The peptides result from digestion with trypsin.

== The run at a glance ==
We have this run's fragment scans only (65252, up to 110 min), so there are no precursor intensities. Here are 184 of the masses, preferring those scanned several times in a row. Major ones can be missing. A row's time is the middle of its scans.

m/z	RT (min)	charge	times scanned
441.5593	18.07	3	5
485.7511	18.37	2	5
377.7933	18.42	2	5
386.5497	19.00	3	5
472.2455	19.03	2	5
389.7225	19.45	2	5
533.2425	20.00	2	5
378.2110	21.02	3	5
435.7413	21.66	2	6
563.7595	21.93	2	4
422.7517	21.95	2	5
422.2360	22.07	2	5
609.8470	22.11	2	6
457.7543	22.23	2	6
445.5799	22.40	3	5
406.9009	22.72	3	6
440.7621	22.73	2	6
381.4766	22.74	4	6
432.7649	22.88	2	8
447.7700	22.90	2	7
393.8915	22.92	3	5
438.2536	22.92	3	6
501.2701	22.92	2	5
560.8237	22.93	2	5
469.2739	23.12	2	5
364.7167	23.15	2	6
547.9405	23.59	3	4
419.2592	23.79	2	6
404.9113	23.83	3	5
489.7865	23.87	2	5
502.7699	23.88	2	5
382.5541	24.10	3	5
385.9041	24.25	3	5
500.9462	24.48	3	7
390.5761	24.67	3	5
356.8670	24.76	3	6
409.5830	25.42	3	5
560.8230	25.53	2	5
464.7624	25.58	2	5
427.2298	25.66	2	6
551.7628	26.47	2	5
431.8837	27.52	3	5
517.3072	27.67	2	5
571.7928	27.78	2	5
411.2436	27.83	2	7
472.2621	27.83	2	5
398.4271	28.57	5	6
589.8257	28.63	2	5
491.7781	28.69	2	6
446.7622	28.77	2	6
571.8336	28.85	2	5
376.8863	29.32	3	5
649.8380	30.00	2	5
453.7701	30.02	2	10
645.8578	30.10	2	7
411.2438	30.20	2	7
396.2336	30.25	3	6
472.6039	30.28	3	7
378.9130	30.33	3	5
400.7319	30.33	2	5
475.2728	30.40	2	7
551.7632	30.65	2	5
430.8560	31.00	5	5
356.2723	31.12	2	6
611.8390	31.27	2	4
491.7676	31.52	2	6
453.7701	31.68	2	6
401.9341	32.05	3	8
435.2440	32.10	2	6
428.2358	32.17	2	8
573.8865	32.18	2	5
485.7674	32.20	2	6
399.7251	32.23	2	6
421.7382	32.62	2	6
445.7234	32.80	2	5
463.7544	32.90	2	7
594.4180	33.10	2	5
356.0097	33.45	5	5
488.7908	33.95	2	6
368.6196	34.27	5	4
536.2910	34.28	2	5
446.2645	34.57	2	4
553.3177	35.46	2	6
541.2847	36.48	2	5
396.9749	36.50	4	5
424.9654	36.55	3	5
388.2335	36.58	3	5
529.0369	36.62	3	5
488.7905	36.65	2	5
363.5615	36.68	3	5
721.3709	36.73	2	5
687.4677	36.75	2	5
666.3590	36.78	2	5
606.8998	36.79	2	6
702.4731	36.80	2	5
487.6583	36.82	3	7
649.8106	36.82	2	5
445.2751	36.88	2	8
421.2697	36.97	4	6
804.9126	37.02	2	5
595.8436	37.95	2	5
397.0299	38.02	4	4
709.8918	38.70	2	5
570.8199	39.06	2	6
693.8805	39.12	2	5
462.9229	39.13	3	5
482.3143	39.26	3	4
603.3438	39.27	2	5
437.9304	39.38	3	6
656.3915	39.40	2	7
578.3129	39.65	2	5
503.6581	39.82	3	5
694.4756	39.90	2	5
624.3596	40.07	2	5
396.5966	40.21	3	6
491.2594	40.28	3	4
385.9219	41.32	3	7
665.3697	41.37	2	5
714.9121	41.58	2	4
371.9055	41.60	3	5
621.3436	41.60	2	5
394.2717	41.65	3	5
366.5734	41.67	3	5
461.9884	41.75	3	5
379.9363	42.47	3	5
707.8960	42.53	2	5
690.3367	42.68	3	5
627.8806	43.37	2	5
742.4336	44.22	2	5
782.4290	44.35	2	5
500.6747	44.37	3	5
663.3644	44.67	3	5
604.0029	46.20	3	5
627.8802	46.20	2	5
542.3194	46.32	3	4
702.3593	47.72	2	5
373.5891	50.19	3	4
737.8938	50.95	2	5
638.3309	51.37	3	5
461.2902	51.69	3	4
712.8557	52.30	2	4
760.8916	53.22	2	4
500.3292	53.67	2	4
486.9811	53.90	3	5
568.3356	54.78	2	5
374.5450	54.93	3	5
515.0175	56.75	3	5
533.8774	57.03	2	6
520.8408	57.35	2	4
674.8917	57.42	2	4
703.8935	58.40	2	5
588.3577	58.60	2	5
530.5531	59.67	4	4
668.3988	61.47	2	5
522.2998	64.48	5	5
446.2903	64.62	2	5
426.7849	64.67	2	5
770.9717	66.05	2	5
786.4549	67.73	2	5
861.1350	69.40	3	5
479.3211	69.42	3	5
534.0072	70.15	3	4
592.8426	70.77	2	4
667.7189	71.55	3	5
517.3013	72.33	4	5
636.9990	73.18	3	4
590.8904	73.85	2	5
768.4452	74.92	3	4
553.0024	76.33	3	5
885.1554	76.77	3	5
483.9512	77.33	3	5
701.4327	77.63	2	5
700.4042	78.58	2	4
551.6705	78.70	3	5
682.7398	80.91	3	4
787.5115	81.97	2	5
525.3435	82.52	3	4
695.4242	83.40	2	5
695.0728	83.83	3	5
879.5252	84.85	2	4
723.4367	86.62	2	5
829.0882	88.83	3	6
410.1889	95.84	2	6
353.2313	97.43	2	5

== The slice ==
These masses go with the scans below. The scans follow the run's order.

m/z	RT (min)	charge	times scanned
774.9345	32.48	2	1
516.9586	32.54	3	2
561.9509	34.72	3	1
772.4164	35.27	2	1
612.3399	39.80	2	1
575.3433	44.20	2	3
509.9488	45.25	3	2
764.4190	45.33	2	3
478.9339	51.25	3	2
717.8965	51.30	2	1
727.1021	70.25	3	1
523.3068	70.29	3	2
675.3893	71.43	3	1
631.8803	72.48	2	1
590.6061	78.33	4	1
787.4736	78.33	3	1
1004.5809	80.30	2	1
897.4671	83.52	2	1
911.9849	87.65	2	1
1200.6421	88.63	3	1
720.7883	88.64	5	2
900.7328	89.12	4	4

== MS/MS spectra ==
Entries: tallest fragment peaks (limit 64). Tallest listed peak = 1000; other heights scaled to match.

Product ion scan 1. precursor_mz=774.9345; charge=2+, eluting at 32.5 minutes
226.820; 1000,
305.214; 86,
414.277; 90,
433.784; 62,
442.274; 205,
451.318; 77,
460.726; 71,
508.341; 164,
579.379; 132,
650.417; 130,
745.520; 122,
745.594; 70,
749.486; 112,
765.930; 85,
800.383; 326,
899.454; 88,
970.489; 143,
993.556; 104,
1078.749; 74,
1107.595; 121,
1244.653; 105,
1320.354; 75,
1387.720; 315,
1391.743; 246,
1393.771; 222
Potential peptides:
  [+304.2071]-HNEDVAAGK[+304.2071], probability 99%
Fragment annotation: 451.318 (y1), 508.341 (y2), 579.379 (y3), 650.417 (y4), 749.486 (y5), 993.556 (y7), 1107.595 (y8), 442.274 (b1), 800.383 (b4), 899.454 (b5), 970.489 (b6), 414.277 (a1), 765.930 (prec-H2O++), 305.214 (intact tag)

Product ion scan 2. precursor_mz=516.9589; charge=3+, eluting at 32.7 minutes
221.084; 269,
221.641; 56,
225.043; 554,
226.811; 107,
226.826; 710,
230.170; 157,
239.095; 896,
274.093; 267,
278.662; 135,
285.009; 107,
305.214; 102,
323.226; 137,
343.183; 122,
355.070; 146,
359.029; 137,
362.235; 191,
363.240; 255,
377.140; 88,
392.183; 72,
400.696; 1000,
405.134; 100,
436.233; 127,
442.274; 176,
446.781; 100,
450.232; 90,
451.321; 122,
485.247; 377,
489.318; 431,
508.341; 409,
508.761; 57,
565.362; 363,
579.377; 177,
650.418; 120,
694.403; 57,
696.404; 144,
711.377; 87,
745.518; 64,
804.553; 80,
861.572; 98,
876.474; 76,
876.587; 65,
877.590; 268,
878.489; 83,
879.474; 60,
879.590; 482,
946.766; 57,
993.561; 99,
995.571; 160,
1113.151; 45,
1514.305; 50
Same neutral mass as scan 1, at another charge and at about the same time. Recurring here: scan 1's b1, y1, y2, y3, y4 and y7.
Potential peptides:
  [+304.2071]-HNEDVAAGK[+304.2071], probability 99%
Fragment annotation: 451.321 (y1), 508.341 (y2), 579.377 (y3), 650.418 (y4), 993.561 (y7), 442.274 (b1), 221.641 (b1++), 278.662 (b2++), 343.183 (b3++), 400.696 (b4++), 450.232 (b5++), 392.183 (b4-NH3++), 305.214 (intact tag)

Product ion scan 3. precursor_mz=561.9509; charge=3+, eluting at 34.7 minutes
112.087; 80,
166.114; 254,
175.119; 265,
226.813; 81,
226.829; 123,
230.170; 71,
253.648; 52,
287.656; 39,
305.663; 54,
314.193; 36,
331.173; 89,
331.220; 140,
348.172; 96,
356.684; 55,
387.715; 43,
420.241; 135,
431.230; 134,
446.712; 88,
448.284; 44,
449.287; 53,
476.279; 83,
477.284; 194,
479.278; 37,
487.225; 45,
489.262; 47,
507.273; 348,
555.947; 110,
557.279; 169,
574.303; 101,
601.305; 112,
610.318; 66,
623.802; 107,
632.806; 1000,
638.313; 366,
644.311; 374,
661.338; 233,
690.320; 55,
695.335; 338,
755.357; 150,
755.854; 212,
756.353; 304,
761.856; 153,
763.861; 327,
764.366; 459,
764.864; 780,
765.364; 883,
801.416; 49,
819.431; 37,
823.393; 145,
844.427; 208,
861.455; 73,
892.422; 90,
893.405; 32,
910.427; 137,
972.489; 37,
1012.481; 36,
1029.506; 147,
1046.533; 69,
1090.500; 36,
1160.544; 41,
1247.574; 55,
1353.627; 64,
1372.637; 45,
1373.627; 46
Potential peptides:
  [+304.2071]-DSMGQSLSGGERR, probability 99%
Fragment annotation: 175.119 (y1), 331.220 (y2), 166.114 (y2++), 574.303 (y5), 287.656 (y5++), 661.338 (y6), 331.173 (y6++), 387.715 (y7++), 861.455 (y8), 431.230 (y8++), 1046.533 (y10), 632.806 (y12++), 420.241 (b1), 507.273 (b2), 638.313 (b3), 695.335 (b4), 823.393 (b5), 910.427 (b6), 1353.627 (b11), 314.193 (y2-NH3), 557.279 (y5-NH3), 644.311 (y6-NH3), 844.427 (y8-NH3), 972.489 (y9-NH3), 1029.506 (y10-NH3), 1160.544 (y11-NH3), 1247.574 (y12-NH3), 623.802 (y12-H2O++), 489.262 (b2-H2O), 892.422 (b6-H2O), 893.405 (b6-NH3), 479.278 (a2), 610.318 (a3), 555.947 (prec-H2O+++), 112.087 (imm R-NH3)

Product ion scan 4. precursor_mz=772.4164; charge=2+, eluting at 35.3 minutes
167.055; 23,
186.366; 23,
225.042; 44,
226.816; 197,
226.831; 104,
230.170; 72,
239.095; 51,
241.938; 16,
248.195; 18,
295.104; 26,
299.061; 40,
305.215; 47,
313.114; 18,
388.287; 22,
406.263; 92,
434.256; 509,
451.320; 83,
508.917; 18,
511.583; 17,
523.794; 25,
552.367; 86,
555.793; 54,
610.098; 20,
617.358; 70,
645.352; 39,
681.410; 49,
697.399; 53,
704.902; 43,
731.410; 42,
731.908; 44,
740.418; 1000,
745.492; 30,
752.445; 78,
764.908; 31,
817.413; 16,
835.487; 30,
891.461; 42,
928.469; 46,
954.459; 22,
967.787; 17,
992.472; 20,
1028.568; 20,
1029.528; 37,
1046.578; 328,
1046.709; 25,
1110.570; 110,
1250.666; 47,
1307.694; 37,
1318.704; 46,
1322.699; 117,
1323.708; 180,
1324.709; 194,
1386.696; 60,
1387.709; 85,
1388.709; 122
Potential peptides:
  [+304.2071]-EPNM[+15.9949]AETK[+304.2071], probability 99%
Fragment annotation: 451.320 (y1), 552.367 (y2), 681.410 (y3), 752.445 (y4), 1110.570 (y7), 555.793 (y7++), 434.256 (b1), 645.352 (b3), 992.472 (b6), 835.487 (y5-CH4SO), 1046.578 (y7-CH4SO), 523.794 (y7-CH4SO++), 928.469 (b6-CH4SO), 406.263 (a1), 617.358 (a3), 740.418 (prec-CH4SO++), 305.215 (intact tag)

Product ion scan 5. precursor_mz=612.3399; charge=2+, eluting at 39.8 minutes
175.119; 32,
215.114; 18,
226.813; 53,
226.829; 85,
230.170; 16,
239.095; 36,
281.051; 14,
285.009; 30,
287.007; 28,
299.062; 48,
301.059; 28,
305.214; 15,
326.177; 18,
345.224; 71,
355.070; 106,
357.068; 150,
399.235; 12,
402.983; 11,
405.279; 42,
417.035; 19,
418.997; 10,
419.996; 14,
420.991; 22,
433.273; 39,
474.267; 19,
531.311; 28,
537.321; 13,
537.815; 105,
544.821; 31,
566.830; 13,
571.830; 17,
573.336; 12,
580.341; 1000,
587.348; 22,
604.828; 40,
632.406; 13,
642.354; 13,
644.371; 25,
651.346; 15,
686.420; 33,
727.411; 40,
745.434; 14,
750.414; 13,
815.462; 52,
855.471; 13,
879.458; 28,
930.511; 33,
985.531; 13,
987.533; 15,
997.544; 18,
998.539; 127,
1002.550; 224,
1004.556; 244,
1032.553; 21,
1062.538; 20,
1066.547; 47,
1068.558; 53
Potential peptides:
  [+304.2071]-QM[+15.9949]AVEIGR, probability 90%
Fragment annotation: 175.119 (y1), 345.224 (y3), 474.267 (y4), 573.336 (y5), 644.371 (y6), 433.273 (b1), 651.346 (b3), 750.414 (b4), 879.458 (b5), 215.114 (y2-NH3), 727.411 (y7-CH4SO), 587.348 (b3-CH4SO), 686.420 (b4-CH4SO), 815.462 (b5-CH4SO), 405.279 (a1), 580.341 (prec-CH4SO++), 305.214 (intact tag)

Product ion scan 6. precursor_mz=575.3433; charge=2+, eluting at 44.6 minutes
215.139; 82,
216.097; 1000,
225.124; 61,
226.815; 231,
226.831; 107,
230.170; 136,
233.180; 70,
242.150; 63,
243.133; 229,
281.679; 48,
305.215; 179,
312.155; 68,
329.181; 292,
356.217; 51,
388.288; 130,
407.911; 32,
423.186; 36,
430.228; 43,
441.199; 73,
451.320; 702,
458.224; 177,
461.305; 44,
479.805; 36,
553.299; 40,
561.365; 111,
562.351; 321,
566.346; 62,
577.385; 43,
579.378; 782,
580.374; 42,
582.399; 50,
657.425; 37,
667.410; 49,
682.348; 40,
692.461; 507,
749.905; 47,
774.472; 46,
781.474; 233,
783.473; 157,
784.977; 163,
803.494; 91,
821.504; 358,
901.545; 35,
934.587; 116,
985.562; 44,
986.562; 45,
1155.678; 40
Potential peptides:
  SQIEIQK[+304.2071], probability 99%
Fragment annotation: 451.320 (y1), 579.378 (y2), 692.461 (y3), 821.504 (y4), 934.587 (y5), 216.097 (b2), 329.181 (b3), 458.224 (b4), 561.365 (y2-H2O), 562.351 (y2-NH3), 803.494 (y4-H2O), 312.155 (b3-NH3), 441.199 (b4-NH3), 553.299 (b5-H2O), 430.228 (a4), 215.139 (internal IE-CO), 225.124 (internal IE-H2O), 242.150 (internal QI), 243.133 (internal IE), 356.217 (internal IEI), 305.215 (intact tag)

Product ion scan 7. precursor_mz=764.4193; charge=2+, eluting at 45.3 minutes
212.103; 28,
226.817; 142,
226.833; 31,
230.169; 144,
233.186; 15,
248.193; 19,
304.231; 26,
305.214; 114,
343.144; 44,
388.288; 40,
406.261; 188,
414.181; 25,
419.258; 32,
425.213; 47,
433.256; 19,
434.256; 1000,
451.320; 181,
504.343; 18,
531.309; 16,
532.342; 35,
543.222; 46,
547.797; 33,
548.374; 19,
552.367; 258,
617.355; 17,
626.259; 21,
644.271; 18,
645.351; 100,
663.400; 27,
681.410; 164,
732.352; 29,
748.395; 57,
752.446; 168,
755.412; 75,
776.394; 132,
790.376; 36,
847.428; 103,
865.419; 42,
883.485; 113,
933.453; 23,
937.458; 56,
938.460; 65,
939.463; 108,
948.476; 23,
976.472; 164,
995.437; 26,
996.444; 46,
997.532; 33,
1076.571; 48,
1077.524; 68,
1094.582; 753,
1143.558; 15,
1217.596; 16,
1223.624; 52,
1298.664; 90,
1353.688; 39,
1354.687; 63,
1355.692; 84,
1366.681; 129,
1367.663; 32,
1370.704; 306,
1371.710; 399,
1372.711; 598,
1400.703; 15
Against scan 4, the neutral mass is about 15.99 Da lighter. The peaks in common include that scan's b1, b3, y1, y2, y3 and y4. Shifted by that mass, divided by the ion's charge: that scan's b6 to 976.472, y7 to 1094.582, y7++ to 547.797.
Potential peptides:
  [+304.2071]-EPNMAETK[+304.2071], probability 99%
Fragment annotation: 451.320 (y1), 552.367 (y2), 681.410 (y3), 752.446 (y4), 883.485 (y5), 997.532 (y6), 1094.582 (y7), 547.797 (y7++), 434.256 (b1), 531.309 (b2), 645.351 (b3), 776.394 (b4), 847.428 (b5), 976.472 (b6), 1077.524 (b7), 663.400 (y3-H2O), 1076.571 (y7-H2O), 406.261 (a1), 617.355 (a3), 748.395 (a4), 948.476 (a6), 755.412 (prec-H2O++), 212.103 (internal PN), 343.144 (internal PNM), 414.181 (internal PNMA), 543.222 (internal PNMAE), 644.271 (internal PNMAET), 305.214 (intact tag)

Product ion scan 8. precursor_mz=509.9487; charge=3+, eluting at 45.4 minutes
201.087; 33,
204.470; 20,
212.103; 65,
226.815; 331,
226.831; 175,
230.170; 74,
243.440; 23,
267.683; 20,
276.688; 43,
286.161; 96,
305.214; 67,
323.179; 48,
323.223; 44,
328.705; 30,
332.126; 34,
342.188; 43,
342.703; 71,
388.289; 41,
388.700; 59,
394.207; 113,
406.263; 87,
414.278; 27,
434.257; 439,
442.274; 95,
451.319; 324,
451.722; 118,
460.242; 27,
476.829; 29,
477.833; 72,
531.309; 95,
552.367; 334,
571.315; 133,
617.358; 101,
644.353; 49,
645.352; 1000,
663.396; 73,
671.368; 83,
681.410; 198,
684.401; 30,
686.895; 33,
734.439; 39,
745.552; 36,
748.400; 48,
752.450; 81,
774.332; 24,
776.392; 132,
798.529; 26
Same neutral mass as scan 7, at another charge and at about the same time. The peaks in common include scan 7's b1, b2, b3, b4, y1, y2, y3 and y4.
Potential peptides:
  [+304.2071]-EPNMAETK[+304.2071], probability 99%
Fragment annotation: 451.319 (y1), 552.367 (y2), 276.688 (y2++), 681.410 (y3), 752.450 (y4), 434.257 (b1), 531.309 (b2), 645.352 (b3), 776.392 (b4), 267.683 (y2-H2O++), 663.396 (y3-H2O), 734.439 (y4-H2O), 406.263 (a1), 617.358 (a3), 748.400 (a4), 201.087 (internal AE), 212.103 (internal PN), 332.126 (internal MAE), 305.214 (intact tag)

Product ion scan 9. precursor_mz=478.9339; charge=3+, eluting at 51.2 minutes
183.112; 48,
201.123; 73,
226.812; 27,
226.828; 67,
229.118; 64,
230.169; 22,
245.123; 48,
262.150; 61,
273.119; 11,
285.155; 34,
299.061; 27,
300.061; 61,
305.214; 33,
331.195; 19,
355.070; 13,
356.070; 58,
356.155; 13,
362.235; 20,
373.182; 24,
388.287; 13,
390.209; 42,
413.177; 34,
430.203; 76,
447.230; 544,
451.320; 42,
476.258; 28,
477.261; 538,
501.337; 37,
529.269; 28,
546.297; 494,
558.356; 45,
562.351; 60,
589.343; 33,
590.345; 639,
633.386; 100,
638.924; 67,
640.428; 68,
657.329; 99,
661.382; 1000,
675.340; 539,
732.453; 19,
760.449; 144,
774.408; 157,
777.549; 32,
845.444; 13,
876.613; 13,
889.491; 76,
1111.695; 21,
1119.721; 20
Potential peptides:
  [+304.2071]-GDLAVEVGQSR, probability 99%
Fragment annotation: 262.150 (y2), 390.209 (y3), 447.230 (y4), 546.297 (y5), 675.340 (y6), 774.408 (y7), 845.444 (y8), 362.235 (b1), 477.261 (b2), 590.345 (b3), 661.382 (b4), 760.449 (b5), 889.491 (b6), 245.123 (y2-NH3), 373.182 (y3-NH3), 430.203 (y4-NH3), 529.269 (y5-NH3), 657.329 (y6-H2O), 562.351 (a3), 633.386 (a4), 732.453 (a5), 201.123 (internal DL-CO), 229.118 (internal DL), 273.119 (internal GQS), 285.155 (internal VGQ), 305.214 (intact tag)

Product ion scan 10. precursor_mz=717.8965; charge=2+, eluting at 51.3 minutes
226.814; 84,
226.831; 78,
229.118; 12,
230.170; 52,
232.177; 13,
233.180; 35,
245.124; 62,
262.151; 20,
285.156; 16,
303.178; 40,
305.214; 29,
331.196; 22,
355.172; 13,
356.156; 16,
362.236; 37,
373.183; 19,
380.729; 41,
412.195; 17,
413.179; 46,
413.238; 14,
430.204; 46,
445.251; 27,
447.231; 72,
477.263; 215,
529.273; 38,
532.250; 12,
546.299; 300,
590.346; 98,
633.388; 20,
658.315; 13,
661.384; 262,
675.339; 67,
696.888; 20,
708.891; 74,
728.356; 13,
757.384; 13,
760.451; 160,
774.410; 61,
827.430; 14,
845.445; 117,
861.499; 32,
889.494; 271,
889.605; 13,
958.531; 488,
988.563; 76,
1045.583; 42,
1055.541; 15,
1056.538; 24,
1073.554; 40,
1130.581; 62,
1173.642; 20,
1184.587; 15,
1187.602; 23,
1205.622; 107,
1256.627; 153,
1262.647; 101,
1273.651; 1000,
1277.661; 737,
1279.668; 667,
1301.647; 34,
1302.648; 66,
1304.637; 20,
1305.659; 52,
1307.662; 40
Same neutral mass as scan 9, at another charge and at about the same time. Shared peaks include that scan's b5, b6, y2, y4, y5, y6, y7 and y8.
Potential peptides:
  [+304.2071]-GDLAVEVGQSR, probability 99%
Fragment annotation: 262.151 (y2), 447.231 (y4), 546.299 (y5), 675.339 (y6), 774.410 (y7), 845.445 (y8), 958.531 (y9), 1073.554 (y10), 362.236 (b1), 477.263 (b2), 590.346 (b3), 661.384 (b4), 760.451 (b5), 889.494 (b6), 988.563 (b7), 1045.583 (b8), 1173.642 (b9), 245.124 (y2-NH3), 373.183 (y3-NH3), 430.204 (y4-NH3), 529.273 (y5-NH3), 658.315 (y6-NH3), 757.384 (y7-NH3), 827.430 (y8-H2O), 1055.541 (y10-H2O), 1056.538 (y10-NH3), 633.388 (a4), 861.499 (a6), 708.891 (prec-H2O++), 229.118 (internal DL), 285.156 (internal VGQ), 413.238 (internal LAVE), 305.214 (intact tag)

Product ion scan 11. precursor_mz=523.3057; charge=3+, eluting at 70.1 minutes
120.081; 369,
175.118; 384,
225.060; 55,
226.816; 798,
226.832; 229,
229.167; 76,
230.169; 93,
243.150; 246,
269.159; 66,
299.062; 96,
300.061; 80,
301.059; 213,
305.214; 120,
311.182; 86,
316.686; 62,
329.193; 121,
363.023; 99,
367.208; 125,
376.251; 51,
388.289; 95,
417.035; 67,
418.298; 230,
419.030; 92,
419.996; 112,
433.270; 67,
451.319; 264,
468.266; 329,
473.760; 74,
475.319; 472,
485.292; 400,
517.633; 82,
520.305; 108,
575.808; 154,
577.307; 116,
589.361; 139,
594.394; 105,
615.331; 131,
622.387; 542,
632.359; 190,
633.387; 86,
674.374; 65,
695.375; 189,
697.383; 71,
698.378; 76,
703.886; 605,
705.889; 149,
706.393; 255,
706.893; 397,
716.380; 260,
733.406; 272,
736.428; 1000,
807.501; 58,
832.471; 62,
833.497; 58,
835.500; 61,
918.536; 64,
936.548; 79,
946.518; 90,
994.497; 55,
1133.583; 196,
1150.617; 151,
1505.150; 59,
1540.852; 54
Potential peptides:
  [+304.2071]-IGFNVTFPGRR, probability 99%
Fragment annotation: 175.118 (y1), 485.292 (y4), 243.150 (y4++), 632.359 (y5), 316.686 (y5++), 733.406 (y6), 367.208 (y6++), 832.471 (y7), 946.518 (y8), 473.760 (y8++), 1150.617 (y10), 575.808 (y10++), 418.298 (b1), 475.319 (b2), 622.387 (b3), 736.428 (b4), 835.500 (b5), 936.548 (b6), 468.266 (y4-NH3), 615.331 (y5-NH3), 716.380 (y6-NH3), 1133.583 (y10-NH3), 918.536 (b6-H2O), 594.394 (a3), 807.501 (a5), 517.633 (prec-NH3+++), 311.182 (internal PGR), 120.081 (imm F), 305.214 (intact tag)

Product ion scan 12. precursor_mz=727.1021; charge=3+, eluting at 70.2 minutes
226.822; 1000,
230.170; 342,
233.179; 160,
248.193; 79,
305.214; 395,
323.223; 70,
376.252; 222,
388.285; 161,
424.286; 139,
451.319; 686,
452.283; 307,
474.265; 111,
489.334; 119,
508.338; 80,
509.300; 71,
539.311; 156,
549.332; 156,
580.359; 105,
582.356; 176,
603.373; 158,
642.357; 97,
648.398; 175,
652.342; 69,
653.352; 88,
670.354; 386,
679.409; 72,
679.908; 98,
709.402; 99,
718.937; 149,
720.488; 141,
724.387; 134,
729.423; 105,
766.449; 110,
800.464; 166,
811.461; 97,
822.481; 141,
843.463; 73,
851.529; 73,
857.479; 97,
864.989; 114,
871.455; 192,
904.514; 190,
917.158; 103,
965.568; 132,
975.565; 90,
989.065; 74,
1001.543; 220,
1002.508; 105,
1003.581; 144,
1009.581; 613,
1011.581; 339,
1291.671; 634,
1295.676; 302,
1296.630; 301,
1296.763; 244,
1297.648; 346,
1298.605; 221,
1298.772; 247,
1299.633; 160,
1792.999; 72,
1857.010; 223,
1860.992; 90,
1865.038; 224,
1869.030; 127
Potential peptides:
  [+304.2071]-PFVYNK[+304.2071]LEEK[+304.2071], probability 99%
Fragment annotation: 451.319 (y1), 580.359 (y2), 709.402 (y3), 822.481 (y4), 766.449 (y7++), 549.332 (b2), 648.398 (b3), 811.461 (b4), 679.409 (b6++), 800.464 (b8++), 864.989 (b9++), 305.214 (intact tag), 679.908 (b6++ isotope)

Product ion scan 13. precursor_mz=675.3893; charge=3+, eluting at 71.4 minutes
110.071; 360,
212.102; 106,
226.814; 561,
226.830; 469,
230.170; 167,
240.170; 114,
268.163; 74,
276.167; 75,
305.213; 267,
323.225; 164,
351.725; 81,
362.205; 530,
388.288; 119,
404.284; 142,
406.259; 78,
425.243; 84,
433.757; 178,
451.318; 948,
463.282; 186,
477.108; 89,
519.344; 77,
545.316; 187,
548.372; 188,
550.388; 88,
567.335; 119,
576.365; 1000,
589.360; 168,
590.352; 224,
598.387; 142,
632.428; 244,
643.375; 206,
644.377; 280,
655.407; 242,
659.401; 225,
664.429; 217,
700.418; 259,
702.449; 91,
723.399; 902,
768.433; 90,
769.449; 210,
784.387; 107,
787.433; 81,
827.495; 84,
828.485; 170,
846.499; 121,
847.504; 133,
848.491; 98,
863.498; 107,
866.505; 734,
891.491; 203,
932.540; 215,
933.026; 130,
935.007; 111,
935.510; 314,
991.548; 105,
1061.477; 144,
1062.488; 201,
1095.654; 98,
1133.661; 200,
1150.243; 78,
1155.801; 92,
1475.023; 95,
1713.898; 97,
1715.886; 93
Potential peptides:
  [+304.2071]-TGLM[+15.9949]PAPGLPNGFK[+304.2071], probability 99%
Fragment annotation: 451.318 (y1), 598.387 (y2), 655.407 (y3), 769.449 (y4), 866.505 (y5), 433.757 (y5++), 1133.661 (y8), 567.335 (y8++), 406.259 (b1), 463.282 (b2), 576.365 (b3), 723.399 (b4), 891.491 (b6), 425.243 (y5-NH3++), 659.401 (b4-CH4SO), 827.495 (b6-CH4SO), 548.372 (a3), 863.498 (a6), 268.163 (internal PGL), 305.213 (intact tag)

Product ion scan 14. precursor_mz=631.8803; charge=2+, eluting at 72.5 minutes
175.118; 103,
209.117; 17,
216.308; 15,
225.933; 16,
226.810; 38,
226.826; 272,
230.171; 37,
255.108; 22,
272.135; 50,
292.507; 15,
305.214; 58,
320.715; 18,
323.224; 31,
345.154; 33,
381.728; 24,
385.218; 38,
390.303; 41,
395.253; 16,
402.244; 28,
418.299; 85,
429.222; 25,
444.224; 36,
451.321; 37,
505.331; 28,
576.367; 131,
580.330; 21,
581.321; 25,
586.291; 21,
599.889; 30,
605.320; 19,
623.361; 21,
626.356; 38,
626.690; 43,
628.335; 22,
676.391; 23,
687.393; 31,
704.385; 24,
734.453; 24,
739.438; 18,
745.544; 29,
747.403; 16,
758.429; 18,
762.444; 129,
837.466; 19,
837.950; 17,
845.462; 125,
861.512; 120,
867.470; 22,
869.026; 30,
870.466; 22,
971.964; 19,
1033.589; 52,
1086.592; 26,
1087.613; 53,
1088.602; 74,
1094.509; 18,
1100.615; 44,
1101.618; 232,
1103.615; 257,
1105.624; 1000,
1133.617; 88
Potential peptides:
  [+304.2071]-ISAWVINR, probability 99%
Fragment annotation: 175.118 (y1), 402.244 (y3), 687.393 (y5), 758.429 (y6), 845.462 (y7), 418.299 (b1), 505.331 (b2), 576.367 (b3), 762.444 (b4), 861.512 (b5), 272.135 (y2-NH3), 385.218 (y3-NH3), 390.303 (a1), 734.453 (a4), 623.361 (prec-NH3++), 345.154 (internal SAW), 444.224 (internal SAWV), 305.214 (intact tag)

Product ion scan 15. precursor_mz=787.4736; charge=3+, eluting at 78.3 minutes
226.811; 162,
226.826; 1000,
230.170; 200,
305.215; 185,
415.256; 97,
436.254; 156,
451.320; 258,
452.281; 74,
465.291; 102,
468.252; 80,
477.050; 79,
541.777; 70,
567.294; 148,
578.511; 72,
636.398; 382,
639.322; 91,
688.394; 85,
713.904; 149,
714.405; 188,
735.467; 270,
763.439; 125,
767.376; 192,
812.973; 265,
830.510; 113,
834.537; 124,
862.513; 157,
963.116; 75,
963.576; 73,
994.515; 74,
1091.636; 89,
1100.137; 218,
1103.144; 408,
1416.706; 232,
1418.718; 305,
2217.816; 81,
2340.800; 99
Potential peptides:
  [+304.2071]-MMAEINK[+304.2071]VVVGQK[+304.2071] as its M+1 isotope, probability 99%
Fragment annotation: 451.320 (y1), 636.398 (y3), 735.467 (y4), 834.537 (y5), 436.254 (b1), 567.294 (b2), 767.376 (b4), 713.904 (b7++), 763.439 (b8++), 812.973 (b9++), 862.513 (b10++), 305.215 (intact tag), 714.405 (b7++ isotope)

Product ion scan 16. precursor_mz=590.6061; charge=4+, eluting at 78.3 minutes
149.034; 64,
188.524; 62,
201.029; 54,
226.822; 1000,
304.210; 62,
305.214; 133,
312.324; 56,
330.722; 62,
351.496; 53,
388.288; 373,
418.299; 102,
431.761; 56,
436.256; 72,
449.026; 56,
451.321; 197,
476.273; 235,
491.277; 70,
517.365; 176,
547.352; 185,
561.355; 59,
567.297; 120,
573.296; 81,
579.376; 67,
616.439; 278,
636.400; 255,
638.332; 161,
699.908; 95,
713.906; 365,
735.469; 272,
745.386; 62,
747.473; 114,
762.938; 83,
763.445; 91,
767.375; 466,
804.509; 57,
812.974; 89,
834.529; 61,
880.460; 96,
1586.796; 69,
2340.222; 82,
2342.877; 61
Potential peptides:
  [+304.2071]-MMAEINK[+304.2071]VVVGQK[+304.2071], probability 99%
Fragment annotation: 451.321 (y1), 579.376 (y2), 636.400 (y3), 735.469 (y4), 834.529 (y5), 436.256 (b1), 567.297 (b2), 638.332 (b3), 767.375 (b4), 880.460 (b5), 713.906 (b7++), 763.445 (b8++), 812.974 (b9++), 305.214 (intact tag)

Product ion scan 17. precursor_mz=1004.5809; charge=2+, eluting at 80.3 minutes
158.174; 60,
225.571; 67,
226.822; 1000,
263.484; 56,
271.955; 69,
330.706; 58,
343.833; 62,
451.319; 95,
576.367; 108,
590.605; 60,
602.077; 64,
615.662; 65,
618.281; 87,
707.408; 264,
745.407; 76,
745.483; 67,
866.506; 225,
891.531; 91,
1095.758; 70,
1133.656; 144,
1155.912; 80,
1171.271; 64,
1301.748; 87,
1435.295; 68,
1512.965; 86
Against scan 13, the neutral mass is about 16.00 Da lighter. Shared peaks include that scan's b3, y1, y5 and y8. Shifted by that mass: that scan's b4 to 707.408.
Potential peptides:
  [+304.2071]-TGLMPAPGLPNGFK[+304.2071], probability 90%
Fragment annotation: 451.319 (y1), 866.506 (y5), 1133.656 (y8), 1301.748 (y10), 576.367 (b3), 707.408 (b4)

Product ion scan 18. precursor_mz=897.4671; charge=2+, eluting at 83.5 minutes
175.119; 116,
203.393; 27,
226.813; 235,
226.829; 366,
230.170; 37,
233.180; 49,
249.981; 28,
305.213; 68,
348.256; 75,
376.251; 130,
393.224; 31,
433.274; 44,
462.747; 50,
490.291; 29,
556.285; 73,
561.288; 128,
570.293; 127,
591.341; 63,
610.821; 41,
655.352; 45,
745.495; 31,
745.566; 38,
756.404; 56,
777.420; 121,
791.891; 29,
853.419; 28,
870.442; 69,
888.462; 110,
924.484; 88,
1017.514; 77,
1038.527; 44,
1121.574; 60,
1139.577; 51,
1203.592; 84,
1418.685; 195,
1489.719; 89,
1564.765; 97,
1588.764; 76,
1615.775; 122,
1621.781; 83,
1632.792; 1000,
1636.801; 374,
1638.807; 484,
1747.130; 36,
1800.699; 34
Potential peptides:
  [+304.2071]-AGGTWFNTVYFAR, probability 99%
Fragment annotation: 175.119 (y1), 393.224 (y3), 556.285 (y4), 655.352 (y5), 756.404 (y6), 870.442 (y7), 1017.514 (y8), 1203.592 (y9), 1418.685 (y12), 376.251 (b1), 433.274 (b2), 490.291 (b3), 591.341 (b4), 777.420 (b5), 924.484 (b6), 1038.527 (b7), 1139.577 (b8), 853.419 (y7-NH3), 1121.574 (b8-H2O), 348.256 (a1), 888.462 (prec-H2O++), 305.213 (intact tag)

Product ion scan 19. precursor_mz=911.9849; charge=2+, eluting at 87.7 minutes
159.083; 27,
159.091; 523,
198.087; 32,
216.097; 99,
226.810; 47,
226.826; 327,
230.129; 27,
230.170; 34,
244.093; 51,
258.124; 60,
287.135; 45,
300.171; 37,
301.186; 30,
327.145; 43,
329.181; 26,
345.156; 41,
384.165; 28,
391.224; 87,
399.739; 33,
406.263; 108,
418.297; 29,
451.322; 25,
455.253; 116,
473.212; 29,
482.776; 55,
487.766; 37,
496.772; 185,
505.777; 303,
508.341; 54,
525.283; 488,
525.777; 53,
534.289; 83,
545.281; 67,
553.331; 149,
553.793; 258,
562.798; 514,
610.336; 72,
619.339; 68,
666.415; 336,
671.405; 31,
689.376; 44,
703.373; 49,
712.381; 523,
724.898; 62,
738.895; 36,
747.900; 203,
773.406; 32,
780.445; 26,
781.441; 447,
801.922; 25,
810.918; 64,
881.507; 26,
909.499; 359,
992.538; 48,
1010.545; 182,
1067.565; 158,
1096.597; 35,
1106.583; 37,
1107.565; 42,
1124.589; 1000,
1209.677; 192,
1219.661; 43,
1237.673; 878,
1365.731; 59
Potential peptides:
  [+304.2071]-QQHNTEDVDK[+304.2071] as its M+1 isotope, probability 80%
Fragment annotation: 451.322 (y1), 780.445 (y4), 909.499 (y5), 455.253 (y5++), 1010.545 (y6), 505.777 (y6++), 1124.589 (y7), 562.798 (y7++), 992.538 (y6-H2O), 496.772 (y6-H2O++), 1106.583 (y7-H2O), 1107.565 (y7-NH3), 553.793 (y7-H2O++)

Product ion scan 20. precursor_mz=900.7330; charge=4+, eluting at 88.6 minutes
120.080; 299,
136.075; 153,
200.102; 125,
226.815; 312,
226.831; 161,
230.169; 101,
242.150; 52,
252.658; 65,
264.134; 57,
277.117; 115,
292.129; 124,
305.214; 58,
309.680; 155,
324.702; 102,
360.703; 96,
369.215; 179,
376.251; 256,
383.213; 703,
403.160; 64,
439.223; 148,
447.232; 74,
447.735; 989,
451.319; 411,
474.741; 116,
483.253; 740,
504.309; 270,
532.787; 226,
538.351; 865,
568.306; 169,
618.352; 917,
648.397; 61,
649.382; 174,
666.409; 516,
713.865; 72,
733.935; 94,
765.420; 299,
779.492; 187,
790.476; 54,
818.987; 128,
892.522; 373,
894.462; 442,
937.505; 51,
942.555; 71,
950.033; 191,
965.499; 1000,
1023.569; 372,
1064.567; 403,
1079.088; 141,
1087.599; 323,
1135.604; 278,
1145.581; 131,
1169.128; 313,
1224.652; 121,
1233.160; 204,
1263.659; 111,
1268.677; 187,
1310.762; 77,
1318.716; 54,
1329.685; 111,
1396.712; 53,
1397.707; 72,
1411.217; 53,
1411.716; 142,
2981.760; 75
Potential peptides:
  [+304.2071]-AQNFEAVAQYQFDFGLRPSLAYLQSK[+304.2071], probability 99%
Fragment annotation: 451.319 (y1), 538.351 (y2), 666.409 (y3), 779.492 (y4), 942.555 (y5), 1310.762 (y9), 733.935 (y10++), 790.476 (y11++), 818.987 (y12++), 892.522 (y13++), 950.033 (y14++), 1023.569 (y15++), 1087.599 (y16++), 1169.128 (y17++), 1233.160 (y18++), 1268.677 (y19++), 376.251 (b1), 504.309 (b2), 618.352 (b3), 765.420 (b4), 894.462 (b5), 965.499 (b6), 1064.567 (b7), 1135.604 (b8), 1263.659 (b9), 1145.581 (b17++), 1329.685 (b21++), 1411.217 (b22++), 648.397 (y3-H2O), 649.382 (y3-NH3), 324.702 (y3-H2O++), 1079.088 (y16-NH3++), 1224.652 (y18-NH3++), 937.505 (a6), 200.102 (internal AQ), 242.150 (internal LQ), 264.134 (internal QY-CO), 277.117 (internal FE), 292.129 (internal QY), 369.215 (internal PSLA), 120.080 (imm F), 136.075 (imm Y), 305.214 (intact tag), 1411.716 (b22++ isotope)

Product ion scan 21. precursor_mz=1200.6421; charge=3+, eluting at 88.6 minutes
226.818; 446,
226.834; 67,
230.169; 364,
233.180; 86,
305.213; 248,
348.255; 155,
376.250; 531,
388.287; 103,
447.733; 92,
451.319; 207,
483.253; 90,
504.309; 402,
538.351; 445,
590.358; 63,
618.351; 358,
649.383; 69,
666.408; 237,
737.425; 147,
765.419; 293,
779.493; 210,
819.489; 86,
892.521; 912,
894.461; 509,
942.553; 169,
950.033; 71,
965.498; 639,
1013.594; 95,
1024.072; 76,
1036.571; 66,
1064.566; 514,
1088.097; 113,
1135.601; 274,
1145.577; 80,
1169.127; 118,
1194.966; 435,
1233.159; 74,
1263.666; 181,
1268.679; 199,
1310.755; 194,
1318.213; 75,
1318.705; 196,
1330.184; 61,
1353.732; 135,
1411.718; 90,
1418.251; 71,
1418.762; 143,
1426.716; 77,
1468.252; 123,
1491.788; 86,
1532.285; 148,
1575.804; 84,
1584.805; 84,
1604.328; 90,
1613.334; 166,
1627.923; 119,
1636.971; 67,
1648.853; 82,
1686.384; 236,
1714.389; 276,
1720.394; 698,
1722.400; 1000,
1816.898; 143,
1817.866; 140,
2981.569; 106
The same neutral mass as scan 20, in a different charge state and at about the same time. Shared peaks include scan 20's y4, y5, y9, y13++, y14++, y17++, y18++ and y19++.
Potential peptides:
  [+304.2071]-AQNFEAVAQYQFDFGLRPSLAYLQSK[+304.2071], probability 99%
Fragment annotation: 451.319 (y1), 538.351 (y2), 666.408 (y3), 779.493 (y4), 942.553 (y5), 1013.594 (y6), 1310.755 (y9), 1636.971 (y12), 892.521 (y13++), 950.033 (y14++), 1169.127 (y17++), 1233.159 (y18++), 1268.679 (y19++), 1318.213 (y20++), 1353.732 (y21++), 1418.251 (y22++), 1491.788 (y23++), 376.250 (b1), 504.309 (b2), 618.351 (b3), 765.419 (b4), 894.461 (b5), 965.498 (b6), 1064.566 (b7), 1135.601 (b8), 1263.666 (b9), 1426.716 (b10), 1145.577 (b17++), 649.383 (y3-NH3), 1604.328 (y25-NH3++), 348.255 (a1), 590.358 (a3), 737.425 (a4), 1036.571 (a7), 1194.966 (prec-NH3+++), 305.213 (intact tag), 1318.705 (y20++ isotope), 1418.762 (y22++ isotope)

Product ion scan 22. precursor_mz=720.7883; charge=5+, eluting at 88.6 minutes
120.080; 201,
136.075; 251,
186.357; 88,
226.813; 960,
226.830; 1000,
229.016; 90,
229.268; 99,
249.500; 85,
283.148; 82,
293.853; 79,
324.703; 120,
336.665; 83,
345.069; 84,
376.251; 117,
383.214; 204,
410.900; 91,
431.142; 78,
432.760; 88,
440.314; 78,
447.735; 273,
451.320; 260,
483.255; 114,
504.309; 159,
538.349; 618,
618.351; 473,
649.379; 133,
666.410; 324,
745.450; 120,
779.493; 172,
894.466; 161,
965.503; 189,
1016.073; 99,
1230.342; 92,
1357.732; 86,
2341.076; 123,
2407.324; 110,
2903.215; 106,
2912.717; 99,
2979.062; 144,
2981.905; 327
The same neutral mass as scan 21, at another charge and at about the same time. The peaks in common include that scan's b2, b3, b5, b6, y1, y2, y3 and y4.
Potential peptides:
  [+304.2071]-AQNFEAVAQYQFDFGLRPSLAYLQSK[+304.2071], probability 90%
Fragment annotation: 451.320 (y1), 538.349 (y2), 666.410 (y3), 779.493 (y4), 376.251 (b1), 504.309 (b2), 618.351 (b3), 894.466 (b5), 965.503 (b6), 649.379 (y3-NH3), 324.703 (y3-H2O++), 120.080 (imm F), 136.075 (imm Y)

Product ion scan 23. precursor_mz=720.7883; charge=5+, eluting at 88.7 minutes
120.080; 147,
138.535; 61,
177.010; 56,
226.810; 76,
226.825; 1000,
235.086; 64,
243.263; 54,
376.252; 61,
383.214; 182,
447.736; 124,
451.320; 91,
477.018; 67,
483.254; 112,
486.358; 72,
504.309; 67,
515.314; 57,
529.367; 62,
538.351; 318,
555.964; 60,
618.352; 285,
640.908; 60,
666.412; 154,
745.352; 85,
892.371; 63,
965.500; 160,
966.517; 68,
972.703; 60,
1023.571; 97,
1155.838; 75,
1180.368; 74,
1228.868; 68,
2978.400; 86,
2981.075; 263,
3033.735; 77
Same precursor as scan 22 and at about the same time. Recurring here: scan 22's b1, b2, b3, b6, y1, y2 and y3.
Potential peptides:
  [+304.2071]-AQNFEAVAQYQFDFGLRPSLAYLQSK[+304.2071], probability 90%
Fragment annotation: 451.320 (y1), 538.351 (y2), 666.412 (y3), 1023.571 (y15++), 376.252 (b1), 504.309 (b2), 618.352 (b3), 965.500 (b6), 120.080 (imm F)

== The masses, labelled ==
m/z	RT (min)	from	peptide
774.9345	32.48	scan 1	[+304.2071]-HNEDVAAGK[+304.2071]
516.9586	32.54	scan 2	[+304.2071]-HNEDVAAGK[+304.2071]
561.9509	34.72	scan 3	[+304.2071]-DSMGQSLSGGERR
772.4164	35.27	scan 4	[+304.2071]-EPNM[+15.9949]AETK[+304.2071]
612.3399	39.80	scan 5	[+304.2071]-QM[+15.9949]AVEIGR
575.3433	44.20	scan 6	SQIEIQK[+304.2071]
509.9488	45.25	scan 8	[+304.2071]-EPNMAETK[+304.2071]
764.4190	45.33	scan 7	[+304.2071]-EPNMAETK[+304.2071]
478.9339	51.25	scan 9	[+304.2071]-GDLAVEVGQSR
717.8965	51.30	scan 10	[+304.2071]-GDLAVEVGQSR
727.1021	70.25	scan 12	[+304.2071]-PFVYNK[+304.2071]LEEK[+304.2071]
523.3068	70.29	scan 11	[+304.2071]-IGFNVTFPGRR
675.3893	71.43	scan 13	[+304.2071]-TGLM[+15.9949]PAPGLPNGFK[+304.2071]
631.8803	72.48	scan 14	[+304.2071]-ISAWVINR
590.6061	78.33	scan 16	[+304.2071]-MMAEINK[+304.2071]VVVGQK[+304.2071]
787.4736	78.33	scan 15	[+304.2071]-MMAEINK[+304.2071]VVVGQK[+304.2071] as its M+1 isotope
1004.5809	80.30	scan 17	[+304.2071]-TGLMPAPGLPNGFK[+304.2071]
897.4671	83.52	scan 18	[+304.2071]-AGGTWFNTVYFAR
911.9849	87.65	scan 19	[+304.2071]-QQHNTEDVDK[+304.2071] as its M+1 isotope (uncertain)
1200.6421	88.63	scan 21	[+304.2071]-AQNFEAVAQYQFDFGLRPSLAYLQSK[+304.2071]
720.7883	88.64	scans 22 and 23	[+304.2071]-AQNFEAVAQYQFDFGLRPSLAYLQSK[+304.2071]
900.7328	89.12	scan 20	[+304.2071]-AQNFEAVAQYQFDFGLRPSLAYLQSK[+304.2071]